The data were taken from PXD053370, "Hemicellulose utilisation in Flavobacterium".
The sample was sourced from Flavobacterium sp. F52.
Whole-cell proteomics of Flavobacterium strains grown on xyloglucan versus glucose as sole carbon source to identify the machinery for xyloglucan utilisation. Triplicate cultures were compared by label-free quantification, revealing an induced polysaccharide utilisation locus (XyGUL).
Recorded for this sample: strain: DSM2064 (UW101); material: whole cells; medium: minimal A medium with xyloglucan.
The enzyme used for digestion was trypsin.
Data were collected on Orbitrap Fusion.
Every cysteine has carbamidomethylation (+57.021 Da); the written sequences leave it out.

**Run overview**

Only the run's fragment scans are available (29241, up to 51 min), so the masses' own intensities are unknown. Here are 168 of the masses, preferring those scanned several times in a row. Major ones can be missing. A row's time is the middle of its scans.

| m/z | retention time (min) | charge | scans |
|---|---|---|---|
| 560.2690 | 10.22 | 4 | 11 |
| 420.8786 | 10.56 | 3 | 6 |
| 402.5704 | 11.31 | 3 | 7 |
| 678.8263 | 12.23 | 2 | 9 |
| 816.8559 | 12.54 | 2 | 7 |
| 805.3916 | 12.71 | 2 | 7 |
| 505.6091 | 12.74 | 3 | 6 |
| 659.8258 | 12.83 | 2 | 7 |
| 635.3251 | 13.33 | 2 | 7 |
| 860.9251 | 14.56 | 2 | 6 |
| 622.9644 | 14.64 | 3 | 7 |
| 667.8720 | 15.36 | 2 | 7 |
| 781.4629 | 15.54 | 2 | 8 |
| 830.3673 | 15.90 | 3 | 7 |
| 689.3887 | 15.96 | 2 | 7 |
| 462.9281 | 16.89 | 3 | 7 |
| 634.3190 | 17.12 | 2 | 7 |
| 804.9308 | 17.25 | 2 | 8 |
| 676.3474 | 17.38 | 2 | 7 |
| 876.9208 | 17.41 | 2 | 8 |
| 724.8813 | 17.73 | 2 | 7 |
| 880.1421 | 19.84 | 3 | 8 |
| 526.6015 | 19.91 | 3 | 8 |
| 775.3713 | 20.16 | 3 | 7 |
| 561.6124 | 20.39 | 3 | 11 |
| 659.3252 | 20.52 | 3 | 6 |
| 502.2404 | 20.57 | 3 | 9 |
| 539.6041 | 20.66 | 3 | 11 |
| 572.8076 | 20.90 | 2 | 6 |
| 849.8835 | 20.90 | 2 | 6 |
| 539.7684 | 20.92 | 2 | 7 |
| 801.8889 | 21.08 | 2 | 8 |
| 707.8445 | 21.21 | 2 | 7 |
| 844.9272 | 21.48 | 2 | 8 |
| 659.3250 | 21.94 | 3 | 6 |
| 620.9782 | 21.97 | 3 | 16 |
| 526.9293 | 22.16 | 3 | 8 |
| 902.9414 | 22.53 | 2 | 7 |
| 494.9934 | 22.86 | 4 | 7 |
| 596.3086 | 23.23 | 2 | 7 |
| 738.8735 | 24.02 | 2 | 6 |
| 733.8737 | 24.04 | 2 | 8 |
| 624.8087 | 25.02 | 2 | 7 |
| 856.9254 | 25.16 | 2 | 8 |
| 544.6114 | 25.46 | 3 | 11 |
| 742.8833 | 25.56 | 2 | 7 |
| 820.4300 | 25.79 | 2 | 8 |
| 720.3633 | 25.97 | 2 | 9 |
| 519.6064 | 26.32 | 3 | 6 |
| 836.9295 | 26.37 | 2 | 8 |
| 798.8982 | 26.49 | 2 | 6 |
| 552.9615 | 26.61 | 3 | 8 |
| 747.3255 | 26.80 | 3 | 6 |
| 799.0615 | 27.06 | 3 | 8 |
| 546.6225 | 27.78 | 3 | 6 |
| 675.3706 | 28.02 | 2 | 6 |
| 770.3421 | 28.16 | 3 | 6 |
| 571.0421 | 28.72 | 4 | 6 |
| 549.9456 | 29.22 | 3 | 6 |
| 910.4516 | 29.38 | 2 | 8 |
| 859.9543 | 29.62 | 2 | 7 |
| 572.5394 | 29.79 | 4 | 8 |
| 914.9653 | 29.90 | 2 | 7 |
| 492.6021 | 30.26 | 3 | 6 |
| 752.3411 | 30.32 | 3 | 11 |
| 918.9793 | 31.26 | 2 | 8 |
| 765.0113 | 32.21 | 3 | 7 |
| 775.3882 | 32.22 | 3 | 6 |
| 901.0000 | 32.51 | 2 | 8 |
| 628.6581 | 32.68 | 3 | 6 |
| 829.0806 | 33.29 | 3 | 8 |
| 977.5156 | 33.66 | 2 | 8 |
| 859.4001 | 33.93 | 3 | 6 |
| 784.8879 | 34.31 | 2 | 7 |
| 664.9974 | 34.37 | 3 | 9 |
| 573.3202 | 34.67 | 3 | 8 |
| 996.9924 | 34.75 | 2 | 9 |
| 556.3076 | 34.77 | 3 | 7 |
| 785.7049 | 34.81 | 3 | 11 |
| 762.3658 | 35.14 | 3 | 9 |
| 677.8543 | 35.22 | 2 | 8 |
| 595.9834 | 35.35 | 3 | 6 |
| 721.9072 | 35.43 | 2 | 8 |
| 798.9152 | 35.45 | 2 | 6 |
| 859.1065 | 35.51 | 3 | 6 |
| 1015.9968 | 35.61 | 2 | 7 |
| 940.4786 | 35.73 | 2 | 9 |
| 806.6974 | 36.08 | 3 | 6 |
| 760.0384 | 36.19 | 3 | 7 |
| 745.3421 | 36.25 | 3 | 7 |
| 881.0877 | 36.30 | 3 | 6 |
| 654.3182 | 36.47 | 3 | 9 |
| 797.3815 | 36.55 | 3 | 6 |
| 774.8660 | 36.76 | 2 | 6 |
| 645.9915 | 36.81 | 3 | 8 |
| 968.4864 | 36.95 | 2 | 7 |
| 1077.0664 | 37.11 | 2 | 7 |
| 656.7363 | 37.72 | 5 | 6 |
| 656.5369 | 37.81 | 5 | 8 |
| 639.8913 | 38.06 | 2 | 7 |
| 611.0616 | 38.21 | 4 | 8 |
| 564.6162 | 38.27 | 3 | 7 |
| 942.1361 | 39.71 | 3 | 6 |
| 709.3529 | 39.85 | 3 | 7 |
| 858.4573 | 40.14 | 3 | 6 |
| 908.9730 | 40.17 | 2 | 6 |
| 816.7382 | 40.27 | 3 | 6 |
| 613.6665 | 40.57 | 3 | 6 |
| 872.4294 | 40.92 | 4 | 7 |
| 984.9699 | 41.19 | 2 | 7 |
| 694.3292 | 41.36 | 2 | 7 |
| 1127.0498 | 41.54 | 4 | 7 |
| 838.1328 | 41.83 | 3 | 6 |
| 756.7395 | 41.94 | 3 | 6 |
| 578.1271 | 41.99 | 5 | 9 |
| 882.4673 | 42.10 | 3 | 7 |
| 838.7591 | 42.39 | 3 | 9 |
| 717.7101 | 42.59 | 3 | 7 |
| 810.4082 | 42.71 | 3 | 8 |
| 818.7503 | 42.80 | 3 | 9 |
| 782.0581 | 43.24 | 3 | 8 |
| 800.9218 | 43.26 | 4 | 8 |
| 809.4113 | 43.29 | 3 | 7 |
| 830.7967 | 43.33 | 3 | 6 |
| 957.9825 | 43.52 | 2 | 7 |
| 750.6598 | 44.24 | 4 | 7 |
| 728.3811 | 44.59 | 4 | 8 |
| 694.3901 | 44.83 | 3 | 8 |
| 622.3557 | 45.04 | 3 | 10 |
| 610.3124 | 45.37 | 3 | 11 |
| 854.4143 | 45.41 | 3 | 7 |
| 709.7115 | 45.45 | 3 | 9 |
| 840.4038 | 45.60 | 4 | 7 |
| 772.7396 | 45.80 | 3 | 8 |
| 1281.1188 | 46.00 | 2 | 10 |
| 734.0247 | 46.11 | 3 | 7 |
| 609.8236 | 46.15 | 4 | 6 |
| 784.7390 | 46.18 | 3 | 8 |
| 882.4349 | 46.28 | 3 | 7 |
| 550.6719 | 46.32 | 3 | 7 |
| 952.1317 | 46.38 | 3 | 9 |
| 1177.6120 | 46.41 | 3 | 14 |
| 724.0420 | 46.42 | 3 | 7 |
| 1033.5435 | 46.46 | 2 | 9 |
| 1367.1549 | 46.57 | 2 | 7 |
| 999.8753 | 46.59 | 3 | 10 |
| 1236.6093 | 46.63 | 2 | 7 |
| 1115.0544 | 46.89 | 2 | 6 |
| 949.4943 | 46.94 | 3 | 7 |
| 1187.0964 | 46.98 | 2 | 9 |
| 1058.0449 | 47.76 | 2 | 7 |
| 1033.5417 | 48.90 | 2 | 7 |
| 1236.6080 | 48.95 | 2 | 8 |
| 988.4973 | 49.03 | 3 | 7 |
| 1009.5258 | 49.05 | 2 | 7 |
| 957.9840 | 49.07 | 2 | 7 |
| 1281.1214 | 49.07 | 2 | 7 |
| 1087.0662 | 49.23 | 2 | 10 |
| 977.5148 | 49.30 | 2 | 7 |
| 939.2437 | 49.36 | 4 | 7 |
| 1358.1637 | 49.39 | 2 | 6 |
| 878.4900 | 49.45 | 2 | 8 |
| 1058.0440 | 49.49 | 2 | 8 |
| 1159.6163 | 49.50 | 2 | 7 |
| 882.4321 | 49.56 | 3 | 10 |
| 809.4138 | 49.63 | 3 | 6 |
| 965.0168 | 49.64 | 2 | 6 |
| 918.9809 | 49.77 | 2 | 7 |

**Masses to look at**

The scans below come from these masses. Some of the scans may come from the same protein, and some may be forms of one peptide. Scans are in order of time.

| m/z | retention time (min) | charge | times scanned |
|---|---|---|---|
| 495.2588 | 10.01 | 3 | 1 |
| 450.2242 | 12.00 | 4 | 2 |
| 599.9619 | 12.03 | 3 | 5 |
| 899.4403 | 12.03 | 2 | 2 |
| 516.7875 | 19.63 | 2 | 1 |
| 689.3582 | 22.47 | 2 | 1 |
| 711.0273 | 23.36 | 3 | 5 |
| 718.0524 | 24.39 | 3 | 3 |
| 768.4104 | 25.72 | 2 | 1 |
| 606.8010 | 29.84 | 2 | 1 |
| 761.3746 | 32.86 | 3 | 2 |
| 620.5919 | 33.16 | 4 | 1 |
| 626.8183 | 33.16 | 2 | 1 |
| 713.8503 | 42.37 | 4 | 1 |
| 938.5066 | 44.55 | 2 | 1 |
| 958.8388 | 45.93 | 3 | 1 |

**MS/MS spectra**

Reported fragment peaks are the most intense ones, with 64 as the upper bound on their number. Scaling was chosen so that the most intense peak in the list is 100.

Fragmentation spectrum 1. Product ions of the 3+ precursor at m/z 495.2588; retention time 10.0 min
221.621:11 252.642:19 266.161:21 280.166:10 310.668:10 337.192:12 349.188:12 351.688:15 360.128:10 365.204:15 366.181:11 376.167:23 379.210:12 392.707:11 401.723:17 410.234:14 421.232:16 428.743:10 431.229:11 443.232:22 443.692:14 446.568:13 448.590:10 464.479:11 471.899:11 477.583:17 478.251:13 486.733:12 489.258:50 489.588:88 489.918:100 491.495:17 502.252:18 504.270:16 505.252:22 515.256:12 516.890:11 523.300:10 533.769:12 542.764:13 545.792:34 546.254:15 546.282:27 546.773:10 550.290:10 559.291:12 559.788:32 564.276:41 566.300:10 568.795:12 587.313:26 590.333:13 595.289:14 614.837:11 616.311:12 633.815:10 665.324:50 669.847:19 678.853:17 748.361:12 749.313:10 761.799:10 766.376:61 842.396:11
Fragment ions: y3 (349.19), y6 (564.28), y7 (665.32), y8 (766.38), y11²⁺ (545.79), b7²⁺ (410.23), b9²⁺ (504.27), b12²⁺ (633.82), y8-H2O (748.36), y13-NH3²⁺ (669.85), b3-H2O (376.17), b4-NH3 (505.25), b4-H2O²⁺ (252.64), b11-H2O²⁺ (559.29), b11-NH3²⁺ (559.79), prec-H2O³⁺ (489.26), prec-NH3³⁺ (489.59), int(HK) (266.16), prec-NH3³⁺ iso1 (489.92)
Top candidate: QQHKPVTTSGAMAK
Certainty: very high

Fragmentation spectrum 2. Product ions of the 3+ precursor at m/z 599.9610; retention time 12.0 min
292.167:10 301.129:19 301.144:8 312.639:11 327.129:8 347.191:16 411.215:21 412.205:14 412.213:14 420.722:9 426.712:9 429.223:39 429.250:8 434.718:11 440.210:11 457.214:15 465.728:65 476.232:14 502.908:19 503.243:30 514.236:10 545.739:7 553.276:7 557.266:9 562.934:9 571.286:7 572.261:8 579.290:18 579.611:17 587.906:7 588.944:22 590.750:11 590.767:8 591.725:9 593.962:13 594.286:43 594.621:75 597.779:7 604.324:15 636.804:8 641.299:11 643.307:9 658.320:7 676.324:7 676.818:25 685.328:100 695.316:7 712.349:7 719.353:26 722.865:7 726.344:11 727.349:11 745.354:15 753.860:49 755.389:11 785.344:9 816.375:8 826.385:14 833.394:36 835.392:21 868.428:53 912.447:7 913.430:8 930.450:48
Fragment ions: y3 (347.19), y4 (476.23), y5 (604.32), y6 (719.35), y7 (833.39), y8 (930.45), y8²⁺ (465.73), y10²⁺ (579.29), y11²⁺ (636.80), y12²⁺ (685.33), y13²⁺ (753.86), y13³⁺ (502.91), y14²⁺ (835.39), y14³⁺ (557.27), b2 (292.17), b3 (429.22), b5 (641.30), b7 (868.43), b7²⁺ (434.72), b10²⁺ (597.78), b12²⁺ (726.34), b14²⁺ (826.39), y7-NH3 (816.38), y8-NH3 (913.43), y8-NH3²⁺ (457.21), y9-NH3²⁺ (514.24), y12-H2O²⁺ (676.32), y12-NH3²⁺ (676.82), b3-H2O (411.22), b5-NH3²⁺ (312.64), prec-H2O³⁺ (593.96), prec-NH3³⁺ (594.29), int(YH) (301.13), int(PND) (327.13), int(PDLN) (440.21), y13³⁺ iso1 (503.24), prec-NH3³⁺ iso1 (594.62)
Top candidate: KYHPDLNPNDKEAEK
Certainty: very high

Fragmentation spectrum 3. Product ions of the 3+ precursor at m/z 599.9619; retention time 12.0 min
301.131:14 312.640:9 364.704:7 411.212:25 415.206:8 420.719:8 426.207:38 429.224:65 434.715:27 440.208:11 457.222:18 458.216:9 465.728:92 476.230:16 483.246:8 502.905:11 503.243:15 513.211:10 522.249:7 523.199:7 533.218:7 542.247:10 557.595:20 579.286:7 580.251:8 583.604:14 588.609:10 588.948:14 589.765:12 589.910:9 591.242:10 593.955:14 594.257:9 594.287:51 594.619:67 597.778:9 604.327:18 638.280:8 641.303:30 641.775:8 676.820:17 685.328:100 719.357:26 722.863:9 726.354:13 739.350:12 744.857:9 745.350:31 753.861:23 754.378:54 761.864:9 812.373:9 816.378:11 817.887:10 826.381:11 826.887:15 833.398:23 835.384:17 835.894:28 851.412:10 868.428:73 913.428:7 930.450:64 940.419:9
Same precursor as scan 2 and at about the same time. Recurring here: scan 2's y7, y8, y8²⁺, y10²⁺, y12²⁺, y13²⁺, y13³⁺ and y14²⁺.
Fragment ions: y4 (476.23), y5 (604.33), y6 (719.36), y7 (833.40), y8 (930.45), y8²⁺ (465.73), y10²⁺ (579.29), y12²⁺ (685.33), y13²⁺ (753.86), y13³⁺ (502.91), y14²⁺ (835.38), b3 (429.22), b5 (641.30), b6 (754.38), b7 (868.43), b7²⁺ (434.72), b8²⁺ (483.25), b10²⁺ (597.78), b12²⁺ (726.35), b13²⁺ (761.86), b14²⁺ (826.38), y4-H2O (458.22), y7-NH3 (816.38), y8-NH3 (913.43), y8-NH3²⁺ (457.22), y12-NH3²⁺ (676.82), y13-H2O²⁺ (744.86), y13-NH3²⁺ (745.35), y14-NH3²⁺ (826.89), b3-H2O (411.21), b5-NH3²⁺ (312.64), b7-NH3 (851.41), b7-NH3²⁺ (426.21), b14-NH3²⁺ (817.89), prec-H2O³⁺ (593.96), prec-NH3³⁺ (594.29), int(YH) (301.13), int(YHPD) (513.21), y13³⁺ iso1 (503.24), prec-NH3³⁺ iso1 (594.62)
Top candidate: KYHPDLNPNDKEAEK
Certainty: very high

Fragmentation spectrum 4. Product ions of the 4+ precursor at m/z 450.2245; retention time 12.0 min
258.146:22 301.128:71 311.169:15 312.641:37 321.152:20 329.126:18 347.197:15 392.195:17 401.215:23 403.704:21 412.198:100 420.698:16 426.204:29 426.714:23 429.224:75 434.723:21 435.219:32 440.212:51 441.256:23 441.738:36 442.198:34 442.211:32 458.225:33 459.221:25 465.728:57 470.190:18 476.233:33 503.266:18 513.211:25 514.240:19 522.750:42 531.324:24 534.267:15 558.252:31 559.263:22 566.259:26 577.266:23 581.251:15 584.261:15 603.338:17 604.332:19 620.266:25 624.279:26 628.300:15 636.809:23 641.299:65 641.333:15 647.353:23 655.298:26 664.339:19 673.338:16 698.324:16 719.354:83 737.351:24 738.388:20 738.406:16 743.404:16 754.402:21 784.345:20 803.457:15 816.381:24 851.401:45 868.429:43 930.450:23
Same neutral mass as scan 3, at another charge and at about the same time. Shared peaks include that scan's b5, b7, b7²⁺, y4, y5, y6, y8 and y8²⁺.
Fragment ions: y3 (347.20), y4 (476.23), y5 (604.33), y6 (719.35), y8 (930.45), y8²⁺ (465.73), y9²⁺ (522.75), y11²⁺ (636.81), b3 (429.22), b5 (641.30), b5²⁺ (321.15), b7 (868.43), b7²⁺ (434.72), y2-H2O (258.15), y4-H2O (458.23), y7-NH3 (816.38), y9-NH3²⁺ (514.24), y11-NH3²⁺ (628.30), b3-NH3 (412.20), b5-NH3 (624.28), b5-NH3²⁺ (312.64), b6-NH3 (737.35), b7-NH3 (851.40), b7-NH3²⁺ (426.20), int(YH) (301.13), int(PDLN) (440.21), int(YHPD) (513.21)
Top candidate: KYHPDLNPNDKEAEK
Certainty: very high

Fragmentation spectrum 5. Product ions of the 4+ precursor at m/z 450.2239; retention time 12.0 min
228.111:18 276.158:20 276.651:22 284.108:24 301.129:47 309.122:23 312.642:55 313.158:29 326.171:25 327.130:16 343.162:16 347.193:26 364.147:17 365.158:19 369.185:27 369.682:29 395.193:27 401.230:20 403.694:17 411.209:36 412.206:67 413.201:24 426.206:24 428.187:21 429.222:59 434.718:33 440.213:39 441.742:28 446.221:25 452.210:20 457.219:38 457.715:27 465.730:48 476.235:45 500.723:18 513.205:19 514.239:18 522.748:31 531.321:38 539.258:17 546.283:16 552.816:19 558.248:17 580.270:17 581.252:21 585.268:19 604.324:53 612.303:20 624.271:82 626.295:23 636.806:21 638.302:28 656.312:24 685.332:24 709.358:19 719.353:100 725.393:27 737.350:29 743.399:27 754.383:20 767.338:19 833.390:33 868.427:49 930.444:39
Same precursor as scan 4 and at about the same time. Shared peaks include scan 4's y3, y4, y5, y6, y8, y8²⁺, y9²⁺ and y11²⁺.
Fragment ions: y2 (276.16), y3 (347.19), y4 (476.24), y5 (604.32), y6 (719.35), y7 (833.39), y8 (930.44), y8²⁺ (465.73), y9²⁺ (522.75), y11²⁺ (636.81), y12²⁺ (685.33), y12³⁺ (457.22), b3 (429.22), b6 (754.38), b7 (868.43), b7²⁺ (434.72), y9-NH3²⁺ (514.24), b3-H2O (411.21), b3-NH3 (412.21), b5-NH3 (624.27), b5-NH3²⁺ (312.64), b6-NH3 (737.35), b6-NH3²⁺ (369.19), b7-NH3²⁺ (426.21), a3 (401.23), int(YH) (301.13), int(PDL) (326.17), int(PND) (327.13), int(DLN) (343.16), int(PDLN) (440.21), int(YHPD) (513.21)
Top candidate: KYHPDLNPNDKEAEK
Certainty: very high

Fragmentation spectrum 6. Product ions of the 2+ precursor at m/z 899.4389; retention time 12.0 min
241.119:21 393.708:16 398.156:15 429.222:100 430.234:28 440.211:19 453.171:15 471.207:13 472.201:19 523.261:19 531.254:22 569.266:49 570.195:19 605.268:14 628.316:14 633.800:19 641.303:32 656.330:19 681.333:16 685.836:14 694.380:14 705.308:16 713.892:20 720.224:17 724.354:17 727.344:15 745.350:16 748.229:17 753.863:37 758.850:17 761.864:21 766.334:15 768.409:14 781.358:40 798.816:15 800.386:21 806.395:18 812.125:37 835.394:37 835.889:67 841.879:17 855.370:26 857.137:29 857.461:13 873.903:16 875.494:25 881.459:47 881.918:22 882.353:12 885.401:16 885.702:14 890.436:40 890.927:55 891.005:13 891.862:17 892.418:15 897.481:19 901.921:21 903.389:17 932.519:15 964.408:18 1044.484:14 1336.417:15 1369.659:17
Same neutral mass as scan 3, in a different charge state and at about the same time. Shared peaks include scan 3's b3, b5, b13²⁺, y13²⁺ and y14²⁺.
Fragment ions: y9 (1044.48), y12 (1369.66), y13²⁺ (753.86), y14²⁺ (835.39), b3 (429.22), b5 (641.30), b13²⁺ (761.86), y13-NH3²⁺ (745.35), prec-H2O²⁺ (890.44), prec-NH3²⁺ (890.93), int(PDLN) (440.21), y14²⁺ iso1 (835.89)
Top candidate: KYHPDLNPNDKEAEK
Certainty: high

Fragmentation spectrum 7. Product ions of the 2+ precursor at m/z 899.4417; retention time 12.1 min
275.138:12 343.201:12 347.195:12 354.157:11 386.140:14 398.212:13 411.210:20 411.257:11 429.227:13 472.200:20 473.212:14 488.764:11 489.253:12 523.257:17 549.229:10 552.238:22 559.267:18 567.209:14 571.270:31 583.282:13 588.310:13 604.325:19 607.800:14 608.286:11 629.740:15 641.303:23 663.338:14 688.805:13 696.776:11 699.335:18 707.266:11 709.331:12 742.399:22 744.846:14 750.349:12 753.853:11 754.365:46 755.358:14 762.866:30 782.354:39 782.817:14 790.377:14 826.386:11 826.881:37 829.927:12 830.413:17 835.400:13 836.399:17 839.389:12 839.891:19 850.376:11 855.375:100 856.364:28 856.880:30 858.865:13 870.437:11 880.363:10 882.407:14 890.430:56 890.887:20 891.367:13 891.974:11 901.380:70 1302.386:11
The same neutral mass as scan 4, in a different charge state and at about the same time. Recurring here: that scan's b3, b5, y3 and y5.
Fragment ions: y3 (347.20), y5 (604.33), y13²⁺ (753.85), y14²⁺ (835.40), b3 (429.23), b5 (641.30), b14²⁺ (826.39), y13-H2O²⁺ (744.85), y14-NH3²⁺ (826.88), b2-NH3 (275.14), b3-H2O (411.21), prec-H2O²⁺ (890.43)
Top candidate: KYHPDLNPNDKEAEK
Certainty: very high

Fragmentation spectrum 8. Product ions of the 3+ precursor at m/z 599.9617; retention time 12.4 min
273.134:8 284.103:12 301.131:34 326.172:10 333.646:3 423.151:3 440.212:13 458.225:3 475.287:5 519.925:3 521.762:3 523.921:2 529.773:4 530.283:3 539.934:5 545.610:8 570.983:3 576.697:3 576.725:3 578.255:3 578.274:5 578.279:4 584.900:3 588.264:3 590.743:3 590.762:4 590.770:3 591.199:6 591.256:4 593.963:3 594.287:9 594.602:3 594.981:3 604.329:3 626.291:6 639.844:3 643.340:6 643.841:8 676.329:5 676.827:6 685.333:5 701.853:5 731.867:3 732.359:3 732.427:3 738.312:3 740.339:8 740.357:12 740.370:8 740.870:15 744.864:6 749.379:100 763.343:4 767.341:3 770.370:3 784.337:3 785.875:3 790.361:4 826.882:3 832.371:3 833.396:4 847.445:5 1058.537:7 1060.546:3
Fragment ions: y4 (475.29), y5 (604.33), y6 (732.43), y7 (847.45), y9 (1058.54), y9²⁺ (529.77), y11²⁺ (643.34), y13²⁺ (749.38), y14³⁺ (545.61), b2 (301.13), b5 (626.29), b6 (740.34), y10-NH3²⁺ (578.28), y13-H2O²⁺ (740.37), y13-NH3²⁺ (740.87), a2 (273.13), prec-H2O³⁺ (593.96), prec-NH3³⁺ (594.29), int(PDL) (326.17), int(PDLN) (440.21), int(KEAE) (458.23), y11²⁺ iso1 (643.84)
Top candidate: YHPDLNPNDKEAEKK
Certainty: very high

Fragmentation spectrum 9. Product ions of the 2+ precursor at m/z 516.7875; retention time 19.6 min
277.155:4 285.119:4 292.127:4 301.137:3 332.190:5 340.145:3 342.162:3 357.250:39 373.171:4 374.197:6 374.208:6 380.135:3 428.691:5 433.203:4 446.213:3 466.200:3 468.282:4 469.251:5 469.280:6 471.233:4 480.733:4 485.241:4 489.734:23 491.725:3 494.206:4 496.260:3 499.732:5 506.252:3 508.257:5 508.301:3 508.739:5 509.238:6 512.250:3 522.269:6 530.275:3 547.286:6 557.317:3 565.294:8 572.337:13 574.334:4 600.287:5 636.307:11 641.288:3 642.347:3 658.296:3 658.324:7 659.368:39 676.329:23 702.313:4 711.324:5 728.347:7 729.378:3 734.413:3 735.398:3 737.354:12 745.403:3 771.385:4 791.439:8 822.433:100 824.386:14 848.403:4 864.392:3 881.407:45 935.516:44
Fragment ions: y3 (357.25), y5 (572.34), y6 (659.37), y7 (822.43), y8 (935.52), b3 (374.21), b6 (676.33), y4-NH3 (468.28), y6-NH3 (642.35), b6-H2O (658.32), int(LY) (277.16)
Top candidate: PLYSSQPLK
Certainty: very high

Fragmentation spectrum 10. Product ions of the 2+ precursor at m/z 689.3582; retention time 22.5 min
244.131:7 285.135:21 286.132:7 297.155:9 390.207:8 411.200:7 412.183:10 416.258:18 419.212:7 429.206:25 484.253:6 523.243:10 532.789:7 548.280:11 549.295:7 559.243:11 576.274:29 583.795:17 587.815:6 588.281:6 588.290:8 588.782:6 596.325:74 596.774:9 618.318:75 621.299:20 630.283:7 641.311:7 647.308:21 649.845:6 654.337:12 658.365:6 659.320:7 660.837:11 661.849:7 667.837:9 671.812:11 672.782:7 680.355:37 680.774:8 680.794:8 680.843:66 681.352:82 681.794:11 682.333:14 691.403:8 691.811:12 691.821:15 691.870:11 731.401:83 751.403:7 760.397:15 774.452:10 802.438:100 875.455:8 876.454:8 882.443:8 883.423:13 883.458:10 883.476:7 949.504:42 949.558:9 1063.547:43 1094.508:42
Fragment ions: y3 (416.26), y5 (618.32), y6 (731.40), y7 (802.44), y8 (949.50), y9 (1063.55), y10²⁺ (596.33), b4 (429.21), b5 (576.27), b6 (647.31), b7 (760.40), y10-NH3²⁺ (587.82), b3-H2O (297.16), b4-H2O (411.20), b4-NH3 (412.18), b5-NH3 (559.24), b6-NH3 (630.28), a5 (548.28), prec-H2O²⁺ (680.36), prec-NH3²⁺ (680.84)
Top candidate: ADKNFALSDQIR
Certainty: very high

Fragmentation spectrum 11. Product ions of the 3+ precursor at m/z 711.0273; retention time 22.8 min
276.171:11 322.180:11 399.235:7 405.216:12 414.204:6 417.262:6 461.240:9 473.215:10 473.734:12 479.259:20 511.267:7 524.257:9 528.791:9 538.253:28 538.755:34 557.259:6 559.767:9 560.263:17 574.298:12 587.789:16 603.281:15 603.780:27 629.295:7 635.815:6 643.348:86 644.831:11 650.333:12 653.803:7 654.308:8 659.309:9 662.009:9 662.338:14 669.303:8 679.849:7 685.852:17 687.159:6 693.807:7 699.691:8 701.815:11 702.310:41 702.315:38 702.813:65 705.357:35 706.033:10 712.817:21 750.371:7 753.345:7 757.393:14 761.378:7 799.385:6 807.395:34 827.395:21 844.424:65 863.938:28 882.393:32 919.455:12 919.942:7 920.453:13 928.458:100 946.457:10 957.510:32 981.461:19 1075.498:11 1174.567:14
Fragment ions: y3 (417.26), y5 (643.35), y5²⁺ (322.18), y6 (757.39), y7 (844.42), y8 (957.51), y8²⁺ (479.26), y9²⁺ (528.79), y11²⁺ (650.33), y12²⁺ (685.85), y13²⁺ (750.37), y14²⁺ (807.40), y15²⁺ (863.94), y16²⁺ (928.46), y17³⁺ (662.01), b2 (276.17), b3 (405.22), b6 (761.38), b8 (946.46), b8²⁺ (473.73), b9 (1075.50), b9²⁺ (538.25), b10 (1174.57), b10²⁺ (587.79), y7-NH3 (827.40), y7-NH3²⁺ (414.20), y16-H2O²⁺ (919.46), y16-NH3²⁺ (919.94), b11-NH3²⁺ (635.82), prec-NH3³⁺ (705.36), b9²⁺ iso1 (538.76), y17³⁺ iso1 (662.34)
Top candidate: FKEINEANEVLSNPENRK
Certainty: very high

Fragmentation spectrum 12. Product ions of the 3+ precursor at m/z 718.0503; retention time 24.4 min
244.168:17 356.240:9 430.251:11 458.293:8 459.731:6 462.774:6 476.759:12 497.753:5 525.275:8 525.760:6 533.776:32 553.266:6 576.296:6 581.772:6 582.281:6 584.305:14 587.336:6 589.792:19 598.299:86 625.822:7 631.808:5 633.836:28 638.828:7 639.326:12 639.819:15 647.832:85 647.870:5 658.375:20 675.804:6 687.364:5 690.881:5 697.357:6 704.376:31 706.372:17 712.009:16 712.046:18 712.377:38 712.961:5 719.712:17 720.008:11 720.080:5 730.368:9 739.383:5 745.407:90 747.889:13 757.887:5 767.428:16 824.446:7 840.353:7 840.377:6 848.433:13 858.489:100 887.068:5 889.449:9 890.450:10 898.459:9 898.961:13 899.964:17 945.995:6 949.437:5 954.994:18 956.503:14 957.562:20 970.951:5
Fragment ions: y2 (244.17), y4 (458.29), y5 (587.34), y6 (658.38), y7 (745.41), y8 (858.49), y9 (957.56), y16²⁺ (898.96), b3 (356.24), b6 (767.43), b7 (824.45), b8²⁺ (476.76), b9²⁺ (533.78), b10²⁺ (598.30), b11²⁺ (647.83), b12²⁺ (704.38), b13²⁺ (747.89), b16²⁺ (898.46), b17²⁺ (954.99), y16-NH3²⁺ (890.45), b10-NH3²⁺ (589.79), b11-H2O²⁺ (638.83), b11-NH3²⁺ (639.33), b13-NH3²⁺ (739.38), b16-H2O²⁺ (889.45), b17-H2O²⁺ (946.00), prec-H2O³⁺ (712.05), prec-NH3³⁺ (712.38)
Top candidate: AKRPWQGQNEVISAETLPK
Certainty: very high

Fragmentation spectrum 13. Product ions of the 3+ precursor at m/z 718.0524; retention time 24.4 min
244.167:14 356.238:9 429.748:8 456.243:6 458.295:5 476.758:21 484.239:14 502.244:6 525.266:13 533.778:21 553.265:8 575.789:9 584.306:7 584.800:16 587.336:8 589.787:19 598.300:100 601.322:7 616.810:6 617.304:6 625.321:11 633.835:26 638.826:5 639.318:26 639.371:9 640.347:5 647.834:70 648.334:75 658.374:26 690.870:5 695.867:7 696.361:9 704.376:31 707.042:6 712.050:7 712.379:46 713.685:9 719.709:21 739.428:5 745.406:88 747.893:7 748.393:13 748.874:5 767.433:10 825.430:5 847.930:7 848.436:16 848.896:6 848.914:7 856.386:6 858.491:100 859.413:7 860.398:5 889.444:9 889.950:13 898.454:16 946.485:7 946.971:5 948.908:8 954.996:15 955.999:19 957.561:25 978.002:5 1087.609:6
The same precursor as scan 12 and at about the same time. Shared peaks include scan 12's b17²⁺, y2, y4, y5, y6, y7, y8 and y9.
Fragment ions: y2 (244.17), y4 (458.30), y5 (587.34), y6 (658.37), y7 (745.41), y8 (858.49), y8²⁺ (429.75), y9 (957.56), b3 (356.24), b5 (639.37), b6 (767.43), b8²⁺ (476.76), b9²⁺ (533.78), b10²⁺ (598.30), b11²⁺ (647.83), b12²⁺ (704.38), b13²⁺ (747.89), b15²⁺ (847.93), b16²⁺ (898.45), b17²⁺ (955.00), y14-H2O²⁺ (748.39), y14-NH3²⁺ (748.87), b9-NH3²⁺ (525.27), b10-NH3²⁺ (589.79), b11-H2O²⁺ (638.83), b11-NH3²⁺ (639.32), b12-NH3²⁺ (695.87), b16-H2O²⁺ (889.44), b16-NH3²⁺ (889.95), b17-NH3²⁺ (946.49), a6 (739.43), prec-H2O³⁺ (712.05), prec-NH3³⁺ (712.38), int(NEVI) (456.24), b11²⁺ iso1 (648.33)
Top candidate: AKRPWQGQNEVISAETLPK
Certainty: very high

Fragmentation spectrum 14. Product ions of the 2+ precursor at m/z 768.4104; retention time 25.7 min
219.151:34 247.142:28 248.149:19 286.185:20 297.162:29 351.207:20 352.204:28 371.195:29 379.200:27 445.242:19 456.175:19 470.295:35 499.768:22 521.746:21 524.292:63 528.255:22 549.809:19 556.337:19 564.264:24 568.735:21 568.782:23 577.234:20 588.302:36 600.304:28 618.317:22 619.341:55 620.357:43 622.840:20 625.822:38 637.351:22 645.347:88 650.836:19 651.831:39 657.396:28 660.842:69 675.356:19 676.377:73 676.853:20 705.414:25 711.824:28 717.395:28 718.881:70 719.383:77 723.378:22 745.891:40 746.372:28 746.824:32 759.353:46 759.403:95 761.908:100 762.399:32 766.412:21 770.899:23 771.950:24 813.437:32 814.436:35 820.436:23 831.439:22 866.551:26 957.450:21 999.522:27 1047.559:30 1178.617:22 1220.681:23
Fragment ions: y6 (705.41), y7 (820.44), y9 (1047.56), y9²⁺ (524.29), y11²⁺ (645.35), y12²⁺ (718.88), b2 (247.14), b10²⁺ (588.30), b5-NH3 (600.30), a2 (219.15), prec-H2O²⁺ (759.40), y12²⁺ iso1 (719.38)
Top candidate: VFLEQVDKTDTIK
Certainty: high

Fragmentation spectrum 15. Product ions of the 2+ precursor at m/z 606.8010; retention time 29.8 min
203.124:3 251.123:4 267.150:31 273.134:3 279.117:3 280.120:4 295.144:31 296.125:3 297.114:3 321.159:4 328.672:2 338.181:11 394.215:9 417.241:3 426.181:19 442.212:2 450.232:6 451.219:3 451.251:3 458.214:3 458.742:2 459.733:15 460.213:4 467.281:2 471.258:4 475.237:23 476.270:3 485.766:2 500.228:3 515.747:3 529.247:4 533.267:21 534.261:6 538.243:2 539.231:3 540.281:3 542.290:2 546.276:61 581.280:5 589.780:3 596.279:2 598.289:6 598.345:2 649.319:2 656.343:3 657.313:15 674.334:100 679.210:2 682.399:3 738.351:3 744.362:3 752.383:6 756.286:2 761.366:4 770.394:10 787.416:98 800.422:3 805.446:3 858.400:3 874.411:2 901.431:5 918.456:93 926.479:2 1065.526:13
Fragment ions: y2 (338.18), y3 (475.24), y4 (546.28), y5 (674.33), y6 (787.42), y6²⁺ (394.22), y7 (918.46), y7²⁺ (459.73), y8 (1065.53), y8²⁺ (533.27), b2 (295.14), b3 (426.18), y3-NH3 (458.21), y4-NH3 (529.25), y5-NH3 (657.31), y6-NH3 (770.39), y7-NH3 (901.43), y7-NH3²⁺ (451.22), b5-H2O (649.32), b7-NH3 (858.40), a2 (267.15), prec-NH3²⁺ (598.29), int(FM) (279.12)
Top candidate: FFMLQAHYR
Certainty: very high

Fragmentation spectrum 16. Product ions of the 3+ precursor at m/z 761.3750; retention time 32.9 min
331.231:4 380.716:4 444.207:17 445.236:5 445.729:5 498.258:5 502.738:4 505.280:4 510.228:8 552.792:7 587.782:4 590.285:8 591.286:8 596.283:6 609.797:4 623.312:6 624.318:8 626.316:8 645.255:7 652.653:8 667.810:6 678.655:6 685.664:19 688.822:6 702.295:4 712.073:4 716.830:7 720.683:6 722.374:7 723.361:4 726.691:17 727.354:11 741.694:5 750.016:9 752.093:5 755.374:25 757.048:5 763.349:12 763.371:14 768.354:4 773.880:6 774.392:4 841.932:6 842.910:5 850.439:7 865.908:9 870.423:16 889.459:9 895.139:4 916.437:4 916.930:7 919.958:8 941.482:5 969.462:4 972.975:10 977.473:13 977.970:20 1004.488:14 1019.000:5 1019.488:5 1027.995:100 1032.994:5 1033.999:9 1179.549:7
Fragment ions: y3 (331.23), y7²⁺ (380.72), y8 (889.46), y8²⁺ (445.24), y9 (1004.49), y9²⁺ (502.74), y11²⁺ (609.80), y13²⁺ (716.83), y15²⁺ (841.93), y16²⁺ (870.42), y17²⁺ (919.96), y18²⁺ (977.47), y19²⁺ (1028.00), y19³⁺ (685.66), y20³⁺ (723.36), b4 (444.21), b8 (850.44), b11 (1179.55), b11²⁺ (590.29), b19²⁺ (1032.99), y19-H2O²⁺ (1019.00), y19-NH3²⁺ (1019.49), b13-NH3²⁺ (688.82), prec-H2O³⁺ (755.37), y18²⁺ iso1 (977.97)
Top candidate: NITDVGHIVDDVDEGEDKIAK
Certainty: very high

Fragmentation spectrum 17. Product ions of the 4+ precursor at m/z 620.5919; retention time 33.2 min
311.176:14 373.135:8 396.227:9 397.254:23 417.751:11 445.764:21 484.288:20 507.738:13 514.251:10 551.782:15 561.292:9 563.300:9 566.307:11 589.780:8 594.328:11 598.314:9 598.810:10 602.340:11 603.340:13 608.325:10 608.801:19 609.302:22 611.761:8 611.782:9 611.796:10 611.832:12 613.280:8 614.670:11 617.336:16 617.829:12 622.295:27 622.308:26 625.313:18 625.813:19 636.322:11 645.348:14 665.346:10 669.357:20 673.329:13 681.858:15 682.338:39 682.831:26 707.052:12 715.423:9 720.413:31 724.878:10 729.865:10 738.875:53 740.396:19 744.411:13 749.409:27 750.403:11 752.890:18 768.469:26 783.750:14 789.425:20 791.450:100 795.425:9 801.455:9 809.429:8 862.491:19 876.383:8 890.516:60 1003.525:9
Fragment ions: y3 (397.25), y4 (484.29), y5²⁺ (311.18), y6 (720.41), y7 (791.45), y7²⁺ (396.23), y8 (890.52), y8²⁺ (445.76), y13²⁺ (752.89), y14²⁺ (809.43), y19³⁺ (740.40), y20³⁺ (789.43), b6 (749.41), b7 (862.49), b10²⁺ (617.34), b11²⁺ (681.86), b12²⁺ (738.88), b13²⁺ (795.43), y5-H2O (603.34), b10-H2O²⁺ (608.33), b12-H2O²⁺ (729.87), int(EEN) (373.14)
Top candidate: IFTIHHIIEEENLVAVHSHLK
Certainty: very high

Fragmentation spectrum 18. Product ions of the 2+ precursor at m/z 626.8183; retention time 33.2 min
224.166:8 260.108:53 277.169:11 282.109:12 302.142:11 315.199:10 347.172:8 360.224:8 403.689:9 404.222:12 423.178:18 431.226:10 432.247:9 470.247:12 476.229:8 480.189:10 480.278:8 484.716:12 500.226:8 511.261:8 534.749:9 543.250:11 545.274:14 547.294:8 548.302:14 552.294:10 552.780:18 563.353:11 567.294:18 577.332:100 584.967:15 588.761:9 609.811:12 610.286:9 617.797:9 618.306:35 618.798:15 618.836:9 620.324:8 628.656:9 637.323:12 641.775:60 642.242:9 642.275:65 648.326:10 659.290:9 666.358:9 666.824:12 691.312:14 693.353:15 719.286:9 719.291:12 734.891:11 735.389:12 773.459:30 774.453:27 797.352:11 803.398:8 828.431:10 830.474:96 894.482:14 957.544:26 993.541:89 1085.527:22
Fragment ions: y4 (480.28), y5 (577.33), y7 (773.46), y8 (830.47), y9 (993.54), b2 (260.11), b3 (423.18), b4 (480.19), y10-H2O²⁺ (552.29), y10-NH3²⁺ (552.78), b6-NH3 (659.29), prec-NH3²⁺ (618.31), int(VPSF) (431.23)
Top candidate: MQYGPVPSFVK
Certainty: very high

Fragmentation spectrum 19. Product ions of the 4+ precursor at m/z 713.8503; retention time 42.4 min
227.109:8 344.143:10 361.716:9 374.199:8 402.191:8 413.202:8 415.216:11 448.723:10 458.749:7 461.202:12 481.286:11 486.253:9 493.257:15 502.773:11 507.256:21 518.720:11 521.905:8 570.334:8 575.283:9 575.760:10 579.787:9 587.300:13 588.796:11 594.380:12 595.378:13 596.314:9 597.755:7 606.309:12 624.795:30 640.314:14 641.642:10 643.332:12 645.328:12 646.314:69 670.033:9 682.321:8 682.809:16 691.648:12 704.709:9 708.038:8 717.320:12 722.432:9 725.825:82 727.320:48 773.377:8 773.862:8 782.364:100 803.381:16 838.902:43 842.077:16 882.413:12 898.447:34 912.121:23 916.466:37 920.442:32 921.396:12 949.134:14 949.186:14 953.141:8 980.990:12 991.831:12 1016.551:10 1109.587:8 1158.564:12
Fragment ions: y7 (921.40), y7²⁺ (461.20), y8²⁺ (518.72), y10²⁺ (624.80), y11²⁺ (682.32), y12²⁺ (725.83), y13²⁺ (782.36), y13³⁺ (521.91), y14²⁺ (838.90), y15²⁺ (920.44), y16³⁺ (646.31), b7 (803.38), b7²⁺ (402.19), b8 (916.47), b9²⁺ (507.26), b10²⁺ (588.80), b11²⁺ (645.33), y12-NH3²⁺ (717.32), y13-H2O²⁺ (773.38), y13-NH3²⁺ (773.86), b4-H2O (413.20), b8-H2O (898.45), b10-H2O (1158.56), b10-H2O²⁺ (579.79), int(ISDV) (415.22), int(KEDL) (486.25)
Top candidate: ETVTKEDLPYIISDVLDSHTYEER
Certainty: high

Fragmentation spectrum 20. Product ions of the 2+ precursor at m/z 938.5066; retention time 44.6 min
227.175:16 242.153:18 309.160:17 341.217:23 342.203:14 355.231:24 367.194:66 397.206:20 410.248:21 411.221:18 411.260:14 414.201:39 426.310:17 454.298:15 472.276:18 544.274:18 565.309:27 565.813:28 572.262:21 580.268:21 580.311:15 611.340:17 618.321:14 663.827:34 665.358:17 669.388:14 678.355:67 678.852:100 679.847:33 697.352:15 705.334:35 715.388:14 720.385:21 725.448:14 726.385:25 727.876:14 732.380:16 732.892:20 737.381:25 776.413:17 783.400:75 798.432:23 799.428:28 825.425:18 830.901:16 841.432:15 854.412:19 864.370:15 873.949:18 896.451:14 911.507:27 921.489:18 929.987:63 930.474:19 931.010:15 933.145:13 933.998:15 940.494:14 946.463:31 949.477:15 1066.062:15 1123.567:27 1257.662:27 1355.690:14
Fragment ions: y6 (737.38), y15²⁺ (825.43), b2 (227.18), b4 (355.23), b5 (454.30), b7 (669.39), b8 (798.43), b9 (911.51), prec-NH3²⁺ (929.99)
Top candidate: LIGAVSQEILDSINEFK
Certainty: high

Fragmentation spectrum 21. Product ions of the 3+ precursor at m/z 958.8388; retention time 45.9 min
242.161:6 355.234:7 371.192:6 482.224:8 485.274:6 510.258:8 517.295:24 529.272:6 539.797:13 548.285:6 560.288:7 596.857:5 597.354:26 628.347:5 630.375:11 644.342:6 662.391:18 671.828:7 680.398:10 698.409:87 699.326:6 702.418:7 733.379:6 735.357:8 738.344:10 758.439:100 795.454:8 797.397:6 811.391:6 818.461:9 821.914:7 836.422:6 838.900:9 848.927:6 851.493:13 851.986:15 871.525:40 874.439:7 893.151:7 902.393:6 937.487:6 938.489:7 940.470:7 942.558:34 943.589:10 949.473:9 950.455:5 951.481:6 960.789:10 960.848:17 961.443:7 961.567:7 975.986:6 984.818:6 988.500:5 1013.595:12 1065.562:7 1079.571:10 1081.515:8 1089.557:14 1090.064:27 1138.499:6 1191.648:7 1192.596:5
Fragment ions: y4 (517.30), y5 (630.38), y7 (758.44), y8 (871.53), y9 (942.56), y10 (1013.60), b3 (355.23), b5 (597.35), b6 (698.41), b7 (795.45), b11 (1191.65), b6-H2O (680.40), int(QLE) (371.19)
Top candidate: LLQLETPPDAIFSSSDFAALGAIQELK
Certainty: high

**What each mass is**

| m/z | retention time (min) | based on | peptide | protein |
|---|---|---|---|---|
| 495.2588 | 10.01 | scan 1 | QQHKPVTTSGAMAK | - |
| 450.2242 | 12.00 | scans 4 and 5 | KYHPDLNPNDKEAEK | Chaperone DnaJ domain-containing protein (A0A444VUI9) |
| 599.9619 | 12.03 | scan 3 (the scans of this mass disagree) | KYHPDLNPNDKEAEK | Chaperone DnaJ domain-containing protein (A0A444VUI9) |
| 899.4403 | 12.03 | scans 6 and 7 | KYHPDLNPNDKEAEK | Chaperone DnaJ domain-containing protein (A0A444VUI9) |
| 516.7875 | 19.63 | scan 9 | PLYSSQPLK | cysS |
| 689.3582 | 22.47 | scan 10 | ADKNFALSDQIR | cysS |
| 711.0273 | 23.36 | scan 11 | FKEINEANEVLSNPENRK | Chaperone DnaJ domain-containing protein (A0A444VUI9) |
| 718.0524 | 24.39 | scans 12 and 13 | AKRPWQGQNEVISAETLPK | - |
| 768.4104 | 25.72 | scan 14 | VFLEQVDKTDTIK | Transcriptional regulator, LacI family (A0ABY0M229) |
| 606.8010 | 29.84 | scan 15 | FFMLQAHYR | cysS |
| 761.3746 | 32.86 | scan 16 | NITDVGHIVDDVDEGEDKIAK | cysS |
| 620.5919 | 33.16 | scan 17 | IFTIHHIIEEENLVAVHSHLK | - |
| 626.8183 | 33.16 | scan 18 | MQYGPVPSFVK | - |
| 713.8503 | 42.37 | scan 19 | ETVTKEDLPYIISDVLDSHTYEER | - |
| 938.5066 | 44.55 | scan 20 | LIGAVSQEILDSINEFK | - |
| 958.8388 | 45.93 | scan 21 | LLQLETPPDAIFSSSDFAALGAIQELK | Transcriptional regulator, LacI family (A0ABY0M229) |

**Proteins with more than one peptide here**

- Scans 2, 3, 4, 5, 6, 7, 8 and 11: 3 peptides of Chaperone DnaJ domain-containing protein (NU08_3694, A0A444VUI9, Flavobacterium anhuiense). These scans cover residues 31-64 of its 306 residues.
- Scans 9, 10, 15 and 16: 4 peptides of Cysteine--tRNA ligase (cysS, A0A444VYD5, Flavobacterium anhuiense). These scans cover residues 2-10, 73-93, 320-328 and 460-471 of its 493 residues.
- Scans 14 and 21: 2 peptides of Transcriptional regulator, LacI family (SAMN02927916_4164, A0ABY0M229, Flavobacterium anhuiense). These scans cover residues 237-263 and 308-320 of its 342 residues.